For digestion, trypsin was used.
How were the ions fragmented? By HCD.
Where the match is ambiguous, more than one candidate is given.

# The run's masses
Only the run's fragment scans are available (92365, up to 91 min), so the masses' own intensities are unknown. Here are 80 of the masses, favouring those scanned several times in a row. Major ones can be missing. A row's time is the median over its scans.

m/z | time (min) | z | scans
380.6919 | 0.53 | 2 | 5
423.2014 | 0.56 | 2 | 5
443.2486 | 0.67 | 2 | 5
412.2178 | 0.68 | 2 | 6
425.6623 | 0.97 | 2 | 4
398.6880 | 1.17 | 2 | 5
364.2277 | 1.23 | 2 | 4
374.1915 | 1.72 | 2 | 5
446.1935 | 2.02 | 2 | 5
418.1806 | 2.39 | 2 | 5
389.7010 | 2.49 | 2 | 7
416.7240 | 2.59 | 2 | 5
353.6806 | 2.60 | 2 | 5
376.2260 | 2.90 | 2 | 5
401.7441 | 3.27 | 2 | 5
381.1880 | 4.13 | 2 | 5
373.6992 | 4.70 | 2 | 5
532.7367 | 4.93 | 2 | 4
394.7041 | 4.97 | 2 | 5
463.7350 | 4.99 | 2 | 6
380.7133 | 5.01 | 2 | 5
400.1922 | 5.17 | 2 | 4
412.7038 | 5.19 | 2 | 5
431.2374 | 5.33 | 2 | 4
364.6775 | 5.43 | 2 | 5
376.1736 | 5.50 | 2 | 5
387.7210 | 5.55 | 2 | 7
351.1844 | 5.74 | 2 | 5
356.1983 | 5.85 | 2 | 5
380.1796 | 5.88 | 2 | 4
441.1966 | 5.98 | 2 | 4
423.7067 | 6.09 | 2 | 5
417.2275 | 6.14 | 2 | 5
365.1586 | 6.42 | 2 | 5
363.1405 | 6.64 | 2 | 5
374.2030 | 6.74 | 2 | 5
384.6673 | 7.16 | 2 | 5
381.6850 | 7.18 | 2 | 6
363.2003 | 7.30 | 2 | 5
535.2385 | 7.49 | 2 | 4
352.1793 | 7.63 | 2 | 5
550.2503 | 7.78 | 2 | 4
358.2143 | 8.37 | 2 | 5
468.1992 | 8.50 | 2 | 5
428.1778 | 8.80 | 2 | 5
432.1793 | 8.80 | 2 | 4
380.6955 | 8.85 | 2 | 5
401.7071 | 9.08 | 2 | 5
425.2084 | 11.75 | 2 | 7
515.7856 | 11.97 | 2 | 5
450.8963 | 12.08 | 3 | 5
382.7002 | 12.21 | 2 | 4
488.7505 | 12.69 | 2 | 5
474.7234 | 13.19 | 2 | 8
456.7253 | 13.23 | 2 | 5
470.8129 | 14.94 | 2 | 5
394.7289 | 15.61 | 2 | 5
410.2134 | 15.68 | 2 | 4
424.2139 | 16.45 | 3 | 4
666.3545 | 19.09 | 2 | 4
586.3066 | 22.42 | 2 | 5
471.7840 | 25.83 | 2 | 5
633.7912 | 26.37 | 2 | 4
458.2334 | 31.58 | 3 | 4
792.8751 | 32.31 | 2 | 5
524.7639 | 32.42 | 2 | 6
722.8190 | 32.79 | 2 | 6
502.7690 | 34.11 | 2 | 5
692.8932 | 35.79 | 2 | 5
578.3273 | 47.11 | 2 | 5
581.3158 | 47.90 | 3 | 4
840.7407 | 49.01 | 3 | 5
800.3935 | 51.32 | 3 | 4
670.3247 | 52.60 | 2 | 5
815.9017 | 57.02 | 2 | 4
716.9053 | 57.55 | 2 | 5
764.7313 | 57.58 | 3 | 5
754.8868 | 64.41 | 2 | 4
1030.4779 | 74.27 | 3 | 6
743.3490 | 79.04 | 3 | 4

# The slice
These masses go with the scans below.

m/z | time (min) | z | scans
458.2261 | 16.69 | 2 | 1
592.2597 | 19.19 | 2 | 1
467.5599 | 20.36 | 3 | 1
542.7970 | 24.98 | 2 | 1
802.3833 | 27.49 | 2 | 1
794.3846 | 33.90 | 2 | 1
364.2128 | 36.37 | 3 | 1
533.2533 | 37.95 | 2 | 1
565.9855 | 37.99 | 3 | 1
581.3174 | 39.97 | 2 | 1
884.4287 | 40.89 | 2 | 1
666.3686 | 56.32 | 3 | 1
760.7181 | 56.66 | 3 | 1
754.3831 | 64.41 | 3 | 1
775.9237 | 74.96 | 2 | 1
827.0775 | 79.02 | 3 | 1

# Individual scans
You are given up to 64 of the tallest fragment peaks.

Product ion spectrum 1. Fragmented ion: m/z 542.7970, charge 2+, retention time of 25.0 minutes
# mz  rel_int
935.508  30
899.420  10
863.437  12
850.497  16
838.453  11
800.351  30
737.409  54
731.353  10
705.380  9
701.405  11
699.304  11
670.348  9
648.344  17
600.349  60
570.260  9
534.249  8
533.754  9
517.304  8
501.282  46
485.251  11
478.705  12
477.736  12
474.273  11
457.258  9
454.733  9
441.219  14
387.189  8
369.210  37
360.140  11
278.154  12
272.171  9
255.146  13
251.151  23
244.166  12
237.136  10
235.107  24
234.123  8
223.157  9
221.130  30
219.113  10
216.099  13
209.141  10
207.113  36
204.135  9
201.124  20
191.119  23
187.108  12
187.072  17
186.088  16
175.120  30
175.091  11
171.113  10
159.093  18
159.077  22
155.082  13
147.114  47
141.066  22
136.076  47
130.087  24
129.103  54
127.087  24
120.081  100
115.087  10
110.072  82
Rank 1: AYLHVTQPR
Confidence: 0.99
Fragment assignments: 175.120 -> y1; 272.171 -> y2; 501.282 -> y4; 600.349 -> y5; 737.409 -> y6; 369.210 -> y6²⁺; 850.497 -> y7; 235.107 -> b2; 485.251 -> b4; 255.146 -> y2-NH3; 234.123 -> b4-H2O²⁺; 207.113 -> a2; 457.258 -> a4; 110.072 -> H immonium; 136.076 -> Y immonium

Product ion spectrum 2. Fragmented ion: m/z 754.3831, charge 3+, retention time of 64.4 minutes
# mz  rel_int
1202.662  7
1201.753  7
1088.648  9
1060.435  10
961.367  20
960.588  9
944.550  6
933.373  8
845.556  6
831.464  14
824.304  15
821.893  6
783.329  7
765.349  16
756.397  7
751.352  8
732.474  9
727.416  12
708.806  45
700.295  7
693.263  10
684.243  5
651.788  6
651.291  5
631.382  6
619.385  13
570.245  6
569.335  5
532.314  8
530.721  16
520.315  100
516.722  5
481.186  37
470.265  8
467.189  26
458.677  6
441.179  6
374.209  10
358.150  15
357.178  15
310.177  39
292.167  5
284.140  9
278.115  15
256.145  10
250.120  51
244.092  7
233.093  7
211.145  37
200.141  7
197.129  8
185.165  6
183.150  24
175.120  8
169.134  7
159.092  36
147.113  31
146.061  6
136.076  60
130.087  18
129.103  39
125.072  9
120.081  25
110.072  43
Rank 1: NYYHDMHVIQDLLVPLYK
Confidence: 0.99
Fragment assignments: 147.113 -> y1; 310.177 -> y2; 520.315 -> y4; 619.385 -> y5; 732.474 -> y6; 845.556 -> y7; 960.588 -> y8; 1088.648 -> y9; 278.115 -> b2; 441.179 -> b3; 693.263 -> b5; 824.304 -> b6; 961.367 -> b7; 481.186 -> b7²⁺; 1060.435 -> b8; 530.721 -> b8²⁺; 651.291 -> b10²⁺; 708.806 -> b11²⁺; 765.349 -> b12²⁺; 821.893 -> b13²⁺; 129.103 -> y1-H2O; 130.087 -> y1-NH3; 292.167 -> y2-H2O; 700.295 -> b11-NH3²⁺; 250.120 -> a2; 933.373 -> a7; 169.134 -> internal VP-CO; 183.150 -> internal PL-CO; 197.129 -> internal VP; 211.145 -> internal PL; 244.092 -> internal QD; 357.178 -> internal IQD; 374.209 -> internal PLY; 470.265 -> internal IQDL; 110.072 -> H immonium; 136.076 -> Y immonium; 651.788 -> b10²⁺ 13C

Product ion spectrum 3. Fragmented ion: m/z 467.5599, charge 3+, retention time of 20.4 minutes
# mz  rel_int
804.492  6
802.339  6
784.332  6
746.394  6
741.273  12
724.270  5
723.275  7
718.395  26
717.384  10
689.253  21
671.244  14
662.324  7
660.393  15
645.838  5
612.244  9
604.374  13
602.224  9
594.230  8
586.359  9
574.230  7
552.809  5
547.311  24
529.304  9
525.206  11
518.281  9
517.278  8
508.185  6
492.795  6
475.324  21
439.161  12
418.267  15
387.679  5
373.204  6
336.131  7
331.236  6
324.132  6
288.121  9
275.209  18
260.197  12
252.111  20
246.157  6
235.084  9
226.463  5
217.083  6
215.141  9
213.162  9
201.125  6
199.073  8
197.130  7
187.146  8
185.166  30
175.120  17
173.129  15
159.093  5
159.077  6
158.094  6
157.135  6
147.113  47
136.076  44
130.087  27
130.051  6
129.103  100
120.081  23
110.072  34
Rank 1: NHTGDSEIESALK
Confidence: 0.99
Fragment assignments: 147.113 -> y1; 260.197 -> y2; 331.236 -> y3; 418.267 -> y4; 547.311 -> y5; 660.393 -> y6; 252.111 -> b2; 525.206 -> b5; 612.244 -> b6; 741.273 -> b7; 129.103 -> y1-H2O; 130.087 -> y1-NH3; 201.125 -> y4-NH3²⁺; 529.304 -> y5-H2O; 235.084 -> b2-NH3; 336.131 -> b3-NH3; 508.185 -> b5-NH3; 594.230 -> b6-H2O; 723.275 -> b7-H2O; 288.121 -> internal ESA; 110.072 -> H immonium

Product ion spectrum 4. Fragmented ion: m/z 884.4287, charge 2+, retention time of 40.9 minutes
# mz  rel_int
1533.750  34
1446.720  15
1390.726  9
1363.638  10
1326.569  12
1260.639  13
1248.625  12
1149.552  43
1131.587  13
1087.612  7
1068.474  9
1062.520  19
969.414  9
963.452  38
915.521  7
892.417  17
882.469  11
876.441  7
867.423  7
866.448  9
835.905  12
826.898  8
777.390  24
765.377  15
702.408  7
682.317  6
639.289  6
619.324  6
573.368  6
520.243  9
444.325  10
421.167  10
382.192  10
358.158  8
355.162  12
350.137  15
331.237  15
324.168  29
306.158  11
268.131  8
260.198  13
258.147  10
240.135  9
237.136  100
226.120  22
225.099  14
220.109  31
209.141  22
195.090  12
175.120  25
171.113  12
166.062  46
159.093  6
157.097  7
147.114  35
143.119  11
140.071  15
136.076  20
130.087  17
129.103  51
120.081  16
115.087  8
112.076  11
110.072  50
Rank 1: VASFDVSVADSANSGSVR
Confidence: 0.99
Fragment assignments: 175.120 -> y1; 619.324 -> y6; 777.390 -> y8; 892.417 -> y9; 963.452 -> y10; 1062.520 -> y11; 1248.625 -> y13; 1363.638 -> y14; 171.113 -> b2; 258.147 -> b3; 520.243 -> b5; 876.441 -> b9; 1149.552 -> b12; 240.135 -> b3-H2O; 143.119 -> a2; 350.137 -> internal SFD; 120.081 -> F immonium

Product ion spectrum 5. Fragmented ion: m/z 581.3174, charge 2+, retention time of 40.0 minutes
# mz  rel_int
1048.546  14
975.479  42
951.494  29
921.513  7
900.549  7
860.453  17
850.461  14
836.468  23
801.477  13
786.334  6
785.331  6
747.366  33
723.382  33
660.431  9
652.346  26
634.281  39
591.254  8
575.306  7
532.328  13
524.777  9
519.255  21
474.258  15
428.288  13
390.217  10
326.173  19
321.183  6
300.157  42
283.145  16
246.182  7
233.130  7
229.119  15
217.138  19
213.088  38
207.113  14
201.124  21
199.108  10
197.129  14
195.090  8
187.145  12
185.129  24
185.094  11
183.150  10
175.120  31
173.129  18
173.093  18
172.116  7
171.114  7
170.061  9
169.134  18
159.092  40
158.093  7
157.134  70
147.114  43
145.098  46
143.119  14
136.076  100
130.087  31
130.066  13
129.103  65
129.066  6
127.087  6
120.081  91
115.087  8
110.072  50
Rank 1: IPDLAASGVYR
Confidence: 0.95
Fragment assignments: 175.120 -> y1; 652.346 -> y6; 723.382 -> y7; 836.468 -> y8; 951.494 -> y9; 1048.546 -> y10; 524.777 -> y10²⁺; 326.173 -> b3; 158.093 -> y1-NH3; 183.150 -> a2; 136.076 -> Y immonium
Another precursor seems to contribute: AIDLIDEAGSR, charge 2, m/z 580.30; its peaks: 185.129 -> b2; 300.157 -> b3; 519.255 -> y5; 634.281 -> y6; 747.366 -> y7; 860.453 -> y8; 975.479 -> y9

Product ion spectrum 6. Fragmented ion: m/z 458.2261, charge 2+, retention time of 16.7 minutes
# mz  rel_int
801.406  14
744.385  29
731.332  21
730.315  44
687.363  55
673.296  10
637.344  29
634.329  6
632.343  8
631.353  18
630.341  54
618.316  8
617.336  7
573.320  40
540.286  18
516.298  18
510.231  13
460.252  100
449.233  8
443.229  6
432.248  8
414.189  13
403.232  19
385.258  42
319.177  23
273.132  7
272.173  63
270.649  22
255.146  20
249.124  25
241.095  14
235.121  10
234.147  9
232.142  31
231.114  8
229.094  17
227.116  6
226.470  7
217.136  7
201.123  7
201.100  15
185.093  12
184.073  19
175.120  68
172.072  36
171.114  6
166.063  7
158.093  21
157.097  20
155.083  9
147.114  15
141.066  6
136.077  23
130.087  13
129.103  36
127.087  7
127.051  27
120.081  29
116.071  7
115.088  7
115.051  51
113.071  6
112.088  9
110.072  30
Rank 1: GGGGGGGMLPR
Confidence: 0.99
Fragment assignments: 175.120 -> y1; 272.173 -> y2; 385.258 -> y3; 516.298 -> y4; 573.320 -> y5; 630.341 -> y6; 687.363 -> y7; 744.385 -> y8; 801.406 -> y9; 115.051 -> b2; 172.072 -> b3; 229.094 -> b4; 158.093 -> y1-NH3; 255.146 -> y2-NH3; 201.100 -> a4; 112.088 -> R-NH3 immonium

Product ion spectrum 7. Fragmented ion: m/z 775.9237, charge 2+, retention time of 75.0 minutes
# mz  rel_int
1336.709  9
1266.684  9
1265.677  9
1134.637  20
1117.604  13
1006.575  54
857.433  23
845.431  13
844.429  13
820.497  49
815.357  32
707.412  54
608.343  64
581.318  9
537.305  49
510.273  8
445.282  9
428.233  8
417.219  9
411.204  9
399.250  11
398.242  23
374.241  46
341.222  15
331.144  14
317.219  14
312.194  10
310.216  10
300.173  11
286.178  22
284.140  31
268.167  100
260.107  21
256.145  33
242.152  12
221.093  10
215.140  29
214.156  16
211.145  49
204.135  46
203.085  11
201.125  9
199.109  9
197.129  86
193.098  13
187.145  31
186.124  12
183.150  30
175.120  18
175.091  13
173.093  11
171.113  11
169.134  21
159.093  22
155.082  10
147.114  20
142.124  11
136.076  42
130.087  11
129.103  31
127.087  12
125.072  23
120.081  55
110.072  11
Rank 1: LTAMQWLVAYGLGK
Confidence: 0.99
Fragment assignments: 147.114 -> y1; 204.135 -> y2; 317.219 -> y3; 374.241 -> y4; 537.305 -> y5; 608.343 -> y6; 707.412 -> y7; 820.497 -> y8; 1006.575 -> y9; 1134.637 -> y10; 1265.677 -> y11; 1336.709 -> y12; 215.140 -> b2; 286.178 -> b3; 417.219 -> b4; 129.103 -> y1-H2O; 130.087 -> y1-NH3; 186.124 -> y2-H2O; 1117.604 -> y10-NH3; 197.129 -> b2-H2O; 268.167 -> b3-H2O; 187.145 -> a2; 155.082 -> internal TA-H2O; 171.113 -> internal VA; 173.093 -> internal TA; 175.091 -> internal AM-CO; 193.098 -> internal YG-CO; 203.085 -> internal AM; 221.093 -> internal YG; 260.107 -> internal MQ; 300.173 -> internal WL; 331.144 -> internal AMQ; 428.233 -> internal QWL; 136.076 -> Y immonium; 159.093 -> W immonium; 1266.684 -> y11 13C

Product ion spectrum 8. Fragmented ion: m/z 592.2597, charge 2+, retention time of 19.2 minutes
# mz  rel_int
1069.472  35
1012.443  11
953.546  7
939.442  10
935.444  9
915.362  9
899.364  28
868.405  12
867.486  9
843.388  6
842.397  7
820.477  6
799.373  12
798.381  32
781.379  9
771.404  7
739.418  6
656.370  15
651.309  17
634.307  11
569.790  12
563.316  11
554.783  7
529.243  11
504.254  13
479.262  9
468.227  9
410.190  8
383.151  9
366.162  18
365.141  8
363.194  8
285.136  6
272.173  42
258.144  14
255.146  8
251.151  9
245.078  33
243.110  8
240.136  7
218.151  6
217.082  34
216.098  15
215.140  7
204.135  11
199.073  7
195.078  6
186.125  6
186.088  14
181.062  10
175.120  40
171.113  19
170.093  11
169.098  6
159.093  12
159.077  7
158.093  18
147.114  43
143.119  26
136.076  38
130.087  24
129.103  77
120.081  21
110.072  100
Rank 1: DEASFTEEQK
Confidence: 0.90
Fragment assignments: 147.114 -> y1; 634.307 -> y5; 781.379 -> y6; 868.405 -> y7; 939.442 -> y8; 245.078 -> b2; 129.103 -> y1-H2O; 130.087 -> y1-NH3; 258.144 -> y2-NH3; 217.082 -> a2; 120.081 -> F immonium
Another precursor seems to contribute: NMHFYSEPR, charge 2, m/z 590.76; its peaks: 175.120 -> y1; 272.173 -> y2; 383.151 -> b3; 651.309 -> y5; 798.381 -> y6; 935.444 -> y7

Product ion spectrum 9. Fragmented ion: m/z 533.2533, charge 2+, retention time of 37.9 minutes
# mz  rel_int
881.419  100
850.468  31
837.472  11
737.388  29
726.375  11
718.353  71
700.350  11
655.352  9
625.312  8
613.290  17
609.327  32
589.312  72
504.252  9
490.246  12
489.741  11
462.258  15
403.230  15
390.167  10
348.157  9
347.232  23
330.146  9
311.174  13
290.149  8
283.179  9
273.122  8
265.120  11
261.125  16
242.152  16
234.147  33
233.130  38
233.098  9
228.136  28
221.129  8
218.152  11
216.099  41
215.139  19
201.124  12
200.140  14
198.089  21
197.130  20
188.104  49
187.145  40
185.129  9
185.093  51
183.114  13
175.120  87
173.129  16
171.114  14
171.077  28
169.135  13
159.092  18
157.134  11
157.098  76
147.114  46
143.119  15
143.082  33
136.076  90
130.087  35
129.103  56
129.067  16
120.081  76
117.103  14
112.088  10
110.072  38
Rank 1: SPYEWIDR
Confidence: 0.99
Fragment assignments: 175.120 -> y1; 290.149 -> y2; 403.230 -> y3; 589.312 -> y4; 718.353 -> y5; 881.419 -> y6; 489.741 -> y7²⁺; 185.093 -> b2; 348.157 -> b3; 273.122 -> y2-NH3; 700.350 -> y5-H2O; 330.146 -> b3-H2O; 157.098 -> a2; 390.167 -> internal PYE; 112.088 -> R-NH3 immonium; 136.076 -> Y immonium; 159.092 -> W immonium; 490.246 -> y7²⁺ 13C

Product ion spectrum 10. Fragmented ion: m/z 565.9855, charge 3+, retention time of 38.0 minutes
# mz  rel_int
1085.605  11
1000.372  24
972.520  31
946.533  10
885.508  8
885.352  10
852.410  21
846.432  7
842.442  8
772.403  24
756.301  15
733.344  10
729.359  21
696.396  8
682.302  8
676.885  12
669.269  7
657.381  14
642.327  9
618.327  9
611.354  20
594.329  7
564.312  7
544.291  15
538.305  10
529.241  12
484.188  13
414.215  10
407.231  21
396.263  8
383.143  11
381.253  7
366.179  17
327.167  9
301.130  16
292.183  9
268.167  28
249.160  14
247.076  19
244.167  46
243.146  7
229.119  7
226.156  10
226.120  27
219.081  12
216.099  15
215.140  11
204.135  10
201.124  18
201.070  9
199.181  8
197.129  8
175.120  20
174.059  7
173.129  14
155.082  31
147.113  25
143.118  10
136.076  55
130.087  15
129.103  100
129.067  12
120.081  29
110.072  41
Rank 1: TNKPGILSLDIHYPK
Confidence: 0.99
Fragment assignments: 147.113 -> y1; 244.167 -> y2; 407.231 -> y3; 544.291 -> y4; 657.381 -> y5; 772.403 -> y6; 972.520 -> y8; 1085.605 -> y9; 676.885 -> y12²⁺; 216.099 -> b2; 611.354 -> b6; 129.103 -> y1-H2O; 130.087 -> y1-NH3; 226.156 -> y2-H2O; 327.167 -> b3-NH3; 594.329 -> b6-NH3; 268.167 -> internal PGI; 366.179 -> internal DIH; 381.253 -> internal PGIL; 396.263 -> internal KPGI; 414.215 -> internal IHY; 529.241 -> internal DIHY; 110.072 -> H immonium; 136.076 -> Y immonium

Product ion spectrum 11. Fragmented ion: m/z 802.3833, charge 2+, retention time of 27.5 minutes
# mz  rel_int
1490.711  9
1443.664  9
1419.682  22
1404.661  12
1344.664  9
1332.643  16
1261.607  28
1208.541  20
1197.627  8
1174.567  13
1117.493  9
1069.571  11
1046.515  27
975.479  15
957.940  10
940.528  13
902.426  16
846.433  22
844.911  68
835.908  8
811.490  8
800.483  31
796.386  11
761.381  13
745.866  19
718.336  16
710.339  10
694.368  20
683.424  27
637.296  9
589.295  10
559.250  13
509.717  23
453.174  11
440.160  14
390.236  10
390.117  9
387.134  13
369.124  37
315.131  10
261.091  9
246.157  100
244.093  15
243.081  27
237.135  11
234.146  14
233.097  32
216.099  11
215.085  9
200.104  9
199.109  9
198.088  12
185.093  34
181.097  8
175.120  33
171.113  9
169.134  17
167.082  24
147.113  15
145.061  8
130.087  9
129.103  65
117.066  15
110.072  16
Rank 1: QMM(+15.99)QEEQPLQVAR
Confidence: 0.99
Fragment assignments: 175.120 -> y1; 246.157 -> y2; 683.424 -> y6; 811.490 -> y7; 940.528 -> y8; 1069.571 -> y9; 1197.627 -> y10; 1344.664 -> y11; 243.081 -> b2-NH3; 390.117 -> b3-NH3
Another precursor seems to contribute: EMGSAQDPTASASQAEKEEVDAR, charge 3, m/z 803.03; its peaks: 261.091 -> b2; 589.295 -> y5; 718.336 -> y6; 846.433 -> y7; 975.479 -> y8; 1046.515 -> y9; 1261.607 -> y11; 1332.643 -> y12; 1419.682 -> y13; 1490.711 -> y14

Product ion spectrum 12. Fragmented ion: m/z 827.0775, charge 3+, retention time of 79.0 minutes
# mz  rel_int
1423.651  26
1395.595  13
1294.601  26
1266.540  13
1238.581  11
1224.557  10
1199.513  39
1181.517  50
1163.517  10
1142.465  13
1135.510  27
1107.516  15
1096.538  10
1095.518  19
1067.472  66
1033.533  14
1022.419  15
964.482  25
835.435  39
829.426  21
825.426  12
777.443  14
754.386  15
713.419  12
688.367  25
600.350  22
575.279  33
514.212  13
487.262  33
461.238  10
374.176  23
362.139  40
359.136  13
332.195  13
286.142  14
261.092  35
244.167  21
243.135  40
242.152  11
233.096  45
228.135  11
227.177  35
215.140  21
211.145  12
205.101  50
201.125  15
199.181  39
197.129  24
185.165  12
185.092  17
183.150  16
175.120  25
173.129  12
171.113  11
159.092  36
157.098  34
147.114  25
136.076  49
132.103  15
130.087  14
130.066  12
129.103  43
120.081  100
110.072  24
Rank 1: LLMELIGTPSEAEMEFLNENAK
Confidence: 0.50
Close rivals: LIMELIGTPSEAEMEFLNENAK, 0.50
Fragment assignments (best match): 147.114 -> y1; 332.195 -> y3; 461.238 -> y4; 575.279 -> y5; 688.367 -> y6; 835.435 -> y7; 964.482 -> y8; 1095.518 -> y9; 1224.557 -> y10; 227.177 -> b2; 487.262 -> b4; 600.350 -> b5; 129.103 -> y1-H2O; 130.087 -> y1-NH3; 201.125 -> y2-NH3; 199.181 -> a2; 286.142 -> internal TPS; 374.176 -> internal LME; 120.081 -> F immonium

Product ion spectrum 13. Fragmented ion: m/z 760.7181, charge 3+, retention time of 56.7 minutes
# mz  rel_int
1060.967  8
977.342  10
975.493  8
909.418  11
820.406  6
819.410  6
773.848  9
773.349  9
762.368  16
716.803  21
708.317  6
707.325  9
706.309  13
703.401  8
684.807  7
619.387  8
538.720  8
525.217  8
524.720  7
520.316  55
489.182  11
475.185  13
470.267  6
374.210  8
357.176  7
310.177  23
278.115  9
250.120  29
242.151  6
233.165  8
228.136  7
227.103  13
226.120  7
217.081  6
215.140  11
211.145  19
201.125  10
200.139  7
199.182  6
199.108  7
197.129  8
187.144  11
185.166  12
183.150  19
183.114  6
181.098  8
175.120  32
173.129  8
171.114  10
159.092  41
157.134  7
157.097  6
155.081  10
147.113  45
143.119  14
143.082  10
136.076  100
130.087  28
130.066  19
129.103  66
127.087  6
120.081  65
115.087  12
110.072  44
Rank 1: NYYHDM(+15.99)HVIQDLLVPLYK as its M+3 isotope
Confidence: 0.90
Fragment assignments: 147.113 -> y1; 310.177 -> y2; 520.316 -> y4; 619.387 -> y5; 278.115 -> b2; 489.182 -> b7²⁺; 538.720 -> b8²⁺; 716.803 -> b11²⁺; 773.349 -> b12²⁺; 129.103 -> y1-H2O; 130.087 -> y1-NH3; 975.493 -> b16-H2O²⁺; 250.120 -> a2; 357.176 -> internal IQD; 374.210 -> internal PLY; 470.267 -> internal IQDL; 110.072 -> H immonium; 136.076 -> Y immonium; 773.848 -> b12²⁺ 13C

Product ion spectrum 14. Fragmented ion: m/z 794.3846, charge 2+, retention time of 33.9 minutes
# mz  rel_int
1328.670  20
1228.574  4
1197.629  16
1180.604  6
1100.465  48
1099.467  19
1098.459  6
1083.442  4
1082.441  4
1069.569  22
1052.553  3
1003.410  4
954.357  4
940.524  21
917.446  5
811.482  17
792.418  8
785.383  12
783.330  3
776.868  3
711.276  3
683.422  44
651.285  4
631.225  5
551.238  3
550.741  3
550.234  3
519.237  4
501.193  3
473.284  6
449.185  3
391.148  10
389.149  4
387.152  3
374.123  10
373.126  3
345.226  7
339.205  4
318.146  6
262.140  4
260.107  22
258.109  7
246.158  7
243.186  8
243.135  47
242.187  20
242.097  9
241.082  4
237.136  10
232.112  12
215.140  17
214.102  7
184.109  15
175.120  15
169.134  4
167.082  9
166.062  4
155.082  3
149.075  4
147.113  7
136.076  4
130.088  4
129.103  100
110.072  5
Compared with scan 11, this peptide measures about 16.00 Da lighter. The peaks in common include scan 11's y1, y2, y6, y7, y8, y9 and y10. Shifted by that mass: that scan's y11 to 1328.670.
Rank 1: QMMQEEQPLQVAR
Confidence: 0.99
Fragment assignments: 175.120 -> y1; 246.158 -> y2; 345.226 -> y3; 473.284 -> y4; 683.422 -> y6; 811.482 -> y7; 940.524 -> y8; 1069.569 -> y9; 1197.629 -> y10; 1328.670 -> y11; 260.107 -> b2; 391.148 -> b3; 1180.604 -> y10-NH3; 242.097 -> b2-H2O; 374.123 -> b3-NH3; 501.193 -> b4-H2O; 631.225 -> b5-NH3; 1098.459 -> b9-NH3; 232.112 -> a2; 785.383 -> parent-H2O²⁺; 339.205 -> internal QPL; 387.152 -> internal QEE; 389.149 -> internal MQE

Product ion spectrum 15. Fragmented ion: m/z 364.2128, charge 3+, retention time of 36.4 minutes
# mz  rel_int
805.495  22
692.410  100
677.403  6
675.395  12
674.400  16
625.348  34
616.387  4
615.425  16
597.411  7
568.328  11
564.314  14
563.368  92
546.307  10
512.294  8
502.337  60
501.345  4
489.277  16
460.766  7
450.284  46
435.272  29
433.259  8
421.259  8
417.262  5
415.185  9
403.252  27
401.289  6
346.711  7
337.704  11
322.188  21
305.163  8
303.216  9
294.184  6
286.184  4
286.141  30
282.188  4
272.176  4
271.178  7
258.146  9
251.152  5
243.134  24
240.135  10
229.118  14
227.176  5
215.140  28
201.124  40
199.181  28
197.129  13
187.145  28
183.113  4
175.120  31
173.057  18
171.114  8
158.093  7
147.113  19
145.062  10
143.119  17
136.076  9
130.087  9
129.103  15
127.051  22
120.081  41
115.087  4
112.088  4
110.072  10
Rank 1: IGDLELFRK
Confidence: 0.99
Fragment assignments: 147.113 -> y1; 303.216 -> y2; 450.284 -> y3; 563.368 -> y4; 282.188 -> y4²⁺; 692.410 -> y5; 346.711 -> y5²⁺; 805.495 -> y6; 403.252 -> y6²⁺; 460.766 -> y7²⁺; 489.277 -> y8²⁺; 171.114 -> b2; 286.141 -> b3; 129.103 -> y1-H2O; 130.087 -> y1-NH3; 433.259 -> y3-NH3; 674.400 -> y5-H2O; 337.704 -> y5-H2O²⁺; 143.119 -> a2; 258.146 -> a3; 145.062 -> internal GD-CO; 173.057 -> internal GD; 201.124 -> internal DL-CO; 215.140 -> internal LE-CO; 229.118 -> internal DL; 243.134 -> internal LE; 415.185 -> internal GDLE; 417.262 -> internal LFR; 546.307 -> internal ELFR; 112.088 -> R-NH3 immonium; 120.081 -> F immonium

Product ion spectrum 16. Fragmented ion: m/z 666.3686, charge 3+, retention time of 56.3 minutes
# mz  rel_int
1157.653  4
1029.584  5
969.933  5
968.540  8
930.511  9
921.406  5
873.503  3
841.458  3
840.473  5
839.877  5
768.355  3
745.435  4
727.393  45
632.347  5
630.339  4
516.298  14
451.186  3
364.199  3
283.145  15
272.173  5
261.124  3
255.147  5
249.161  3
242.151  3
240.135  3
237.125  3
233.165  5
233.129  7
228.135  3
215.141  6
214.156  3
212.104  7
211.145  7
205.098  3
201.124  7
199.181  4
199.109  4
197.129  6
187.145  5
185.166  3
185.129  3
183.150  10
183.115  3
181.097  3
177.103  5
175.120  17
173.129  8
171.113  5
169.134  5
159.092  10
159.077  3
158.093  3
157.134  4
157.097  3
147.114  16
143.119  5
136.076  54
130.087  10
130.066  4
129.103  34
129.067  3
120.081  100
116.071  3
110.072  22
Rank 1: KVFQEIQGVQLPNPFPR
Confidence: 0.99
Fragment assignments: 175.120 -> y1; 272.173 -> y2; 516.298 -> y4; 630.339 -> y5; 727.393 -> y6; 364.199 -> y6²⁺; 840.473 -> y7; 968.540 -> y8; 632.347 -> b5; 745.435 -> b6; 873.503 -> b7; 930.511 -> b8; 1029.584 -> b9; 1157.653 -> b10; 158.093 -> y1-NH3; 255.147 -> y2-NH3; 211.145 -> b2-NH3; 129.103 -> internal GV-CO; 157.097 -> internal GV; 212.104 -> internal PN; 214.156 -> internal IQ-CO; 228.135 -> internal VQ; 242.151 -> internal IQ; 120.081 -> F immonium

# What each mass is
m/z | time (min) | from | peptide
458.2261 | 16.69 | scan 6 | GGGGGGGMLPR
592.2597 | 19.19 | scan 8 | DEASFTEEQK
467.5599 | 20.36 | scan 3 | NHTGDSEIESALK
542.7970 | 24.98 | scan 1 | AYLHVTQPR
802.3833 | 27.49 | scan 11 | QMM(+15.99)QEEQPLQVAR
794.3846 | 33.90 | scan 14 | QMMQEEQPLQVAR
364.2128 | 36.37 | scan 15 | IGDLELFRK
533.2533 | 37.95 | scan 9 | SPYEWIDR
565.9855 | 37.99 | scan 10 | TNKPGILSLDIHYPK
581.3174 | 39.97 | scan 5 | IPDLAASGVYR
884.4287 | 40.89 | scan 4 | VASFDVSVADSANSGSVR
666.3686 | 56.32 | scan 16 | KVFQEIQGVQLPNPFPR
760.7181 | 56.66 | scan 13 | NYYHDM(+15.99)HVIQDLLVPLYK as its M+3 isotope
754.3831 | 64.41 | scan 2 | NYYHDMHVIQDLLVPLYK
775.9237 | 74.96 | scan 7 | LTAMQWLVAYGLGK
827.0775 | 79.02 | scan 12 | LLMELIGTPSEAEMEFLNENAK (I or L uncertain)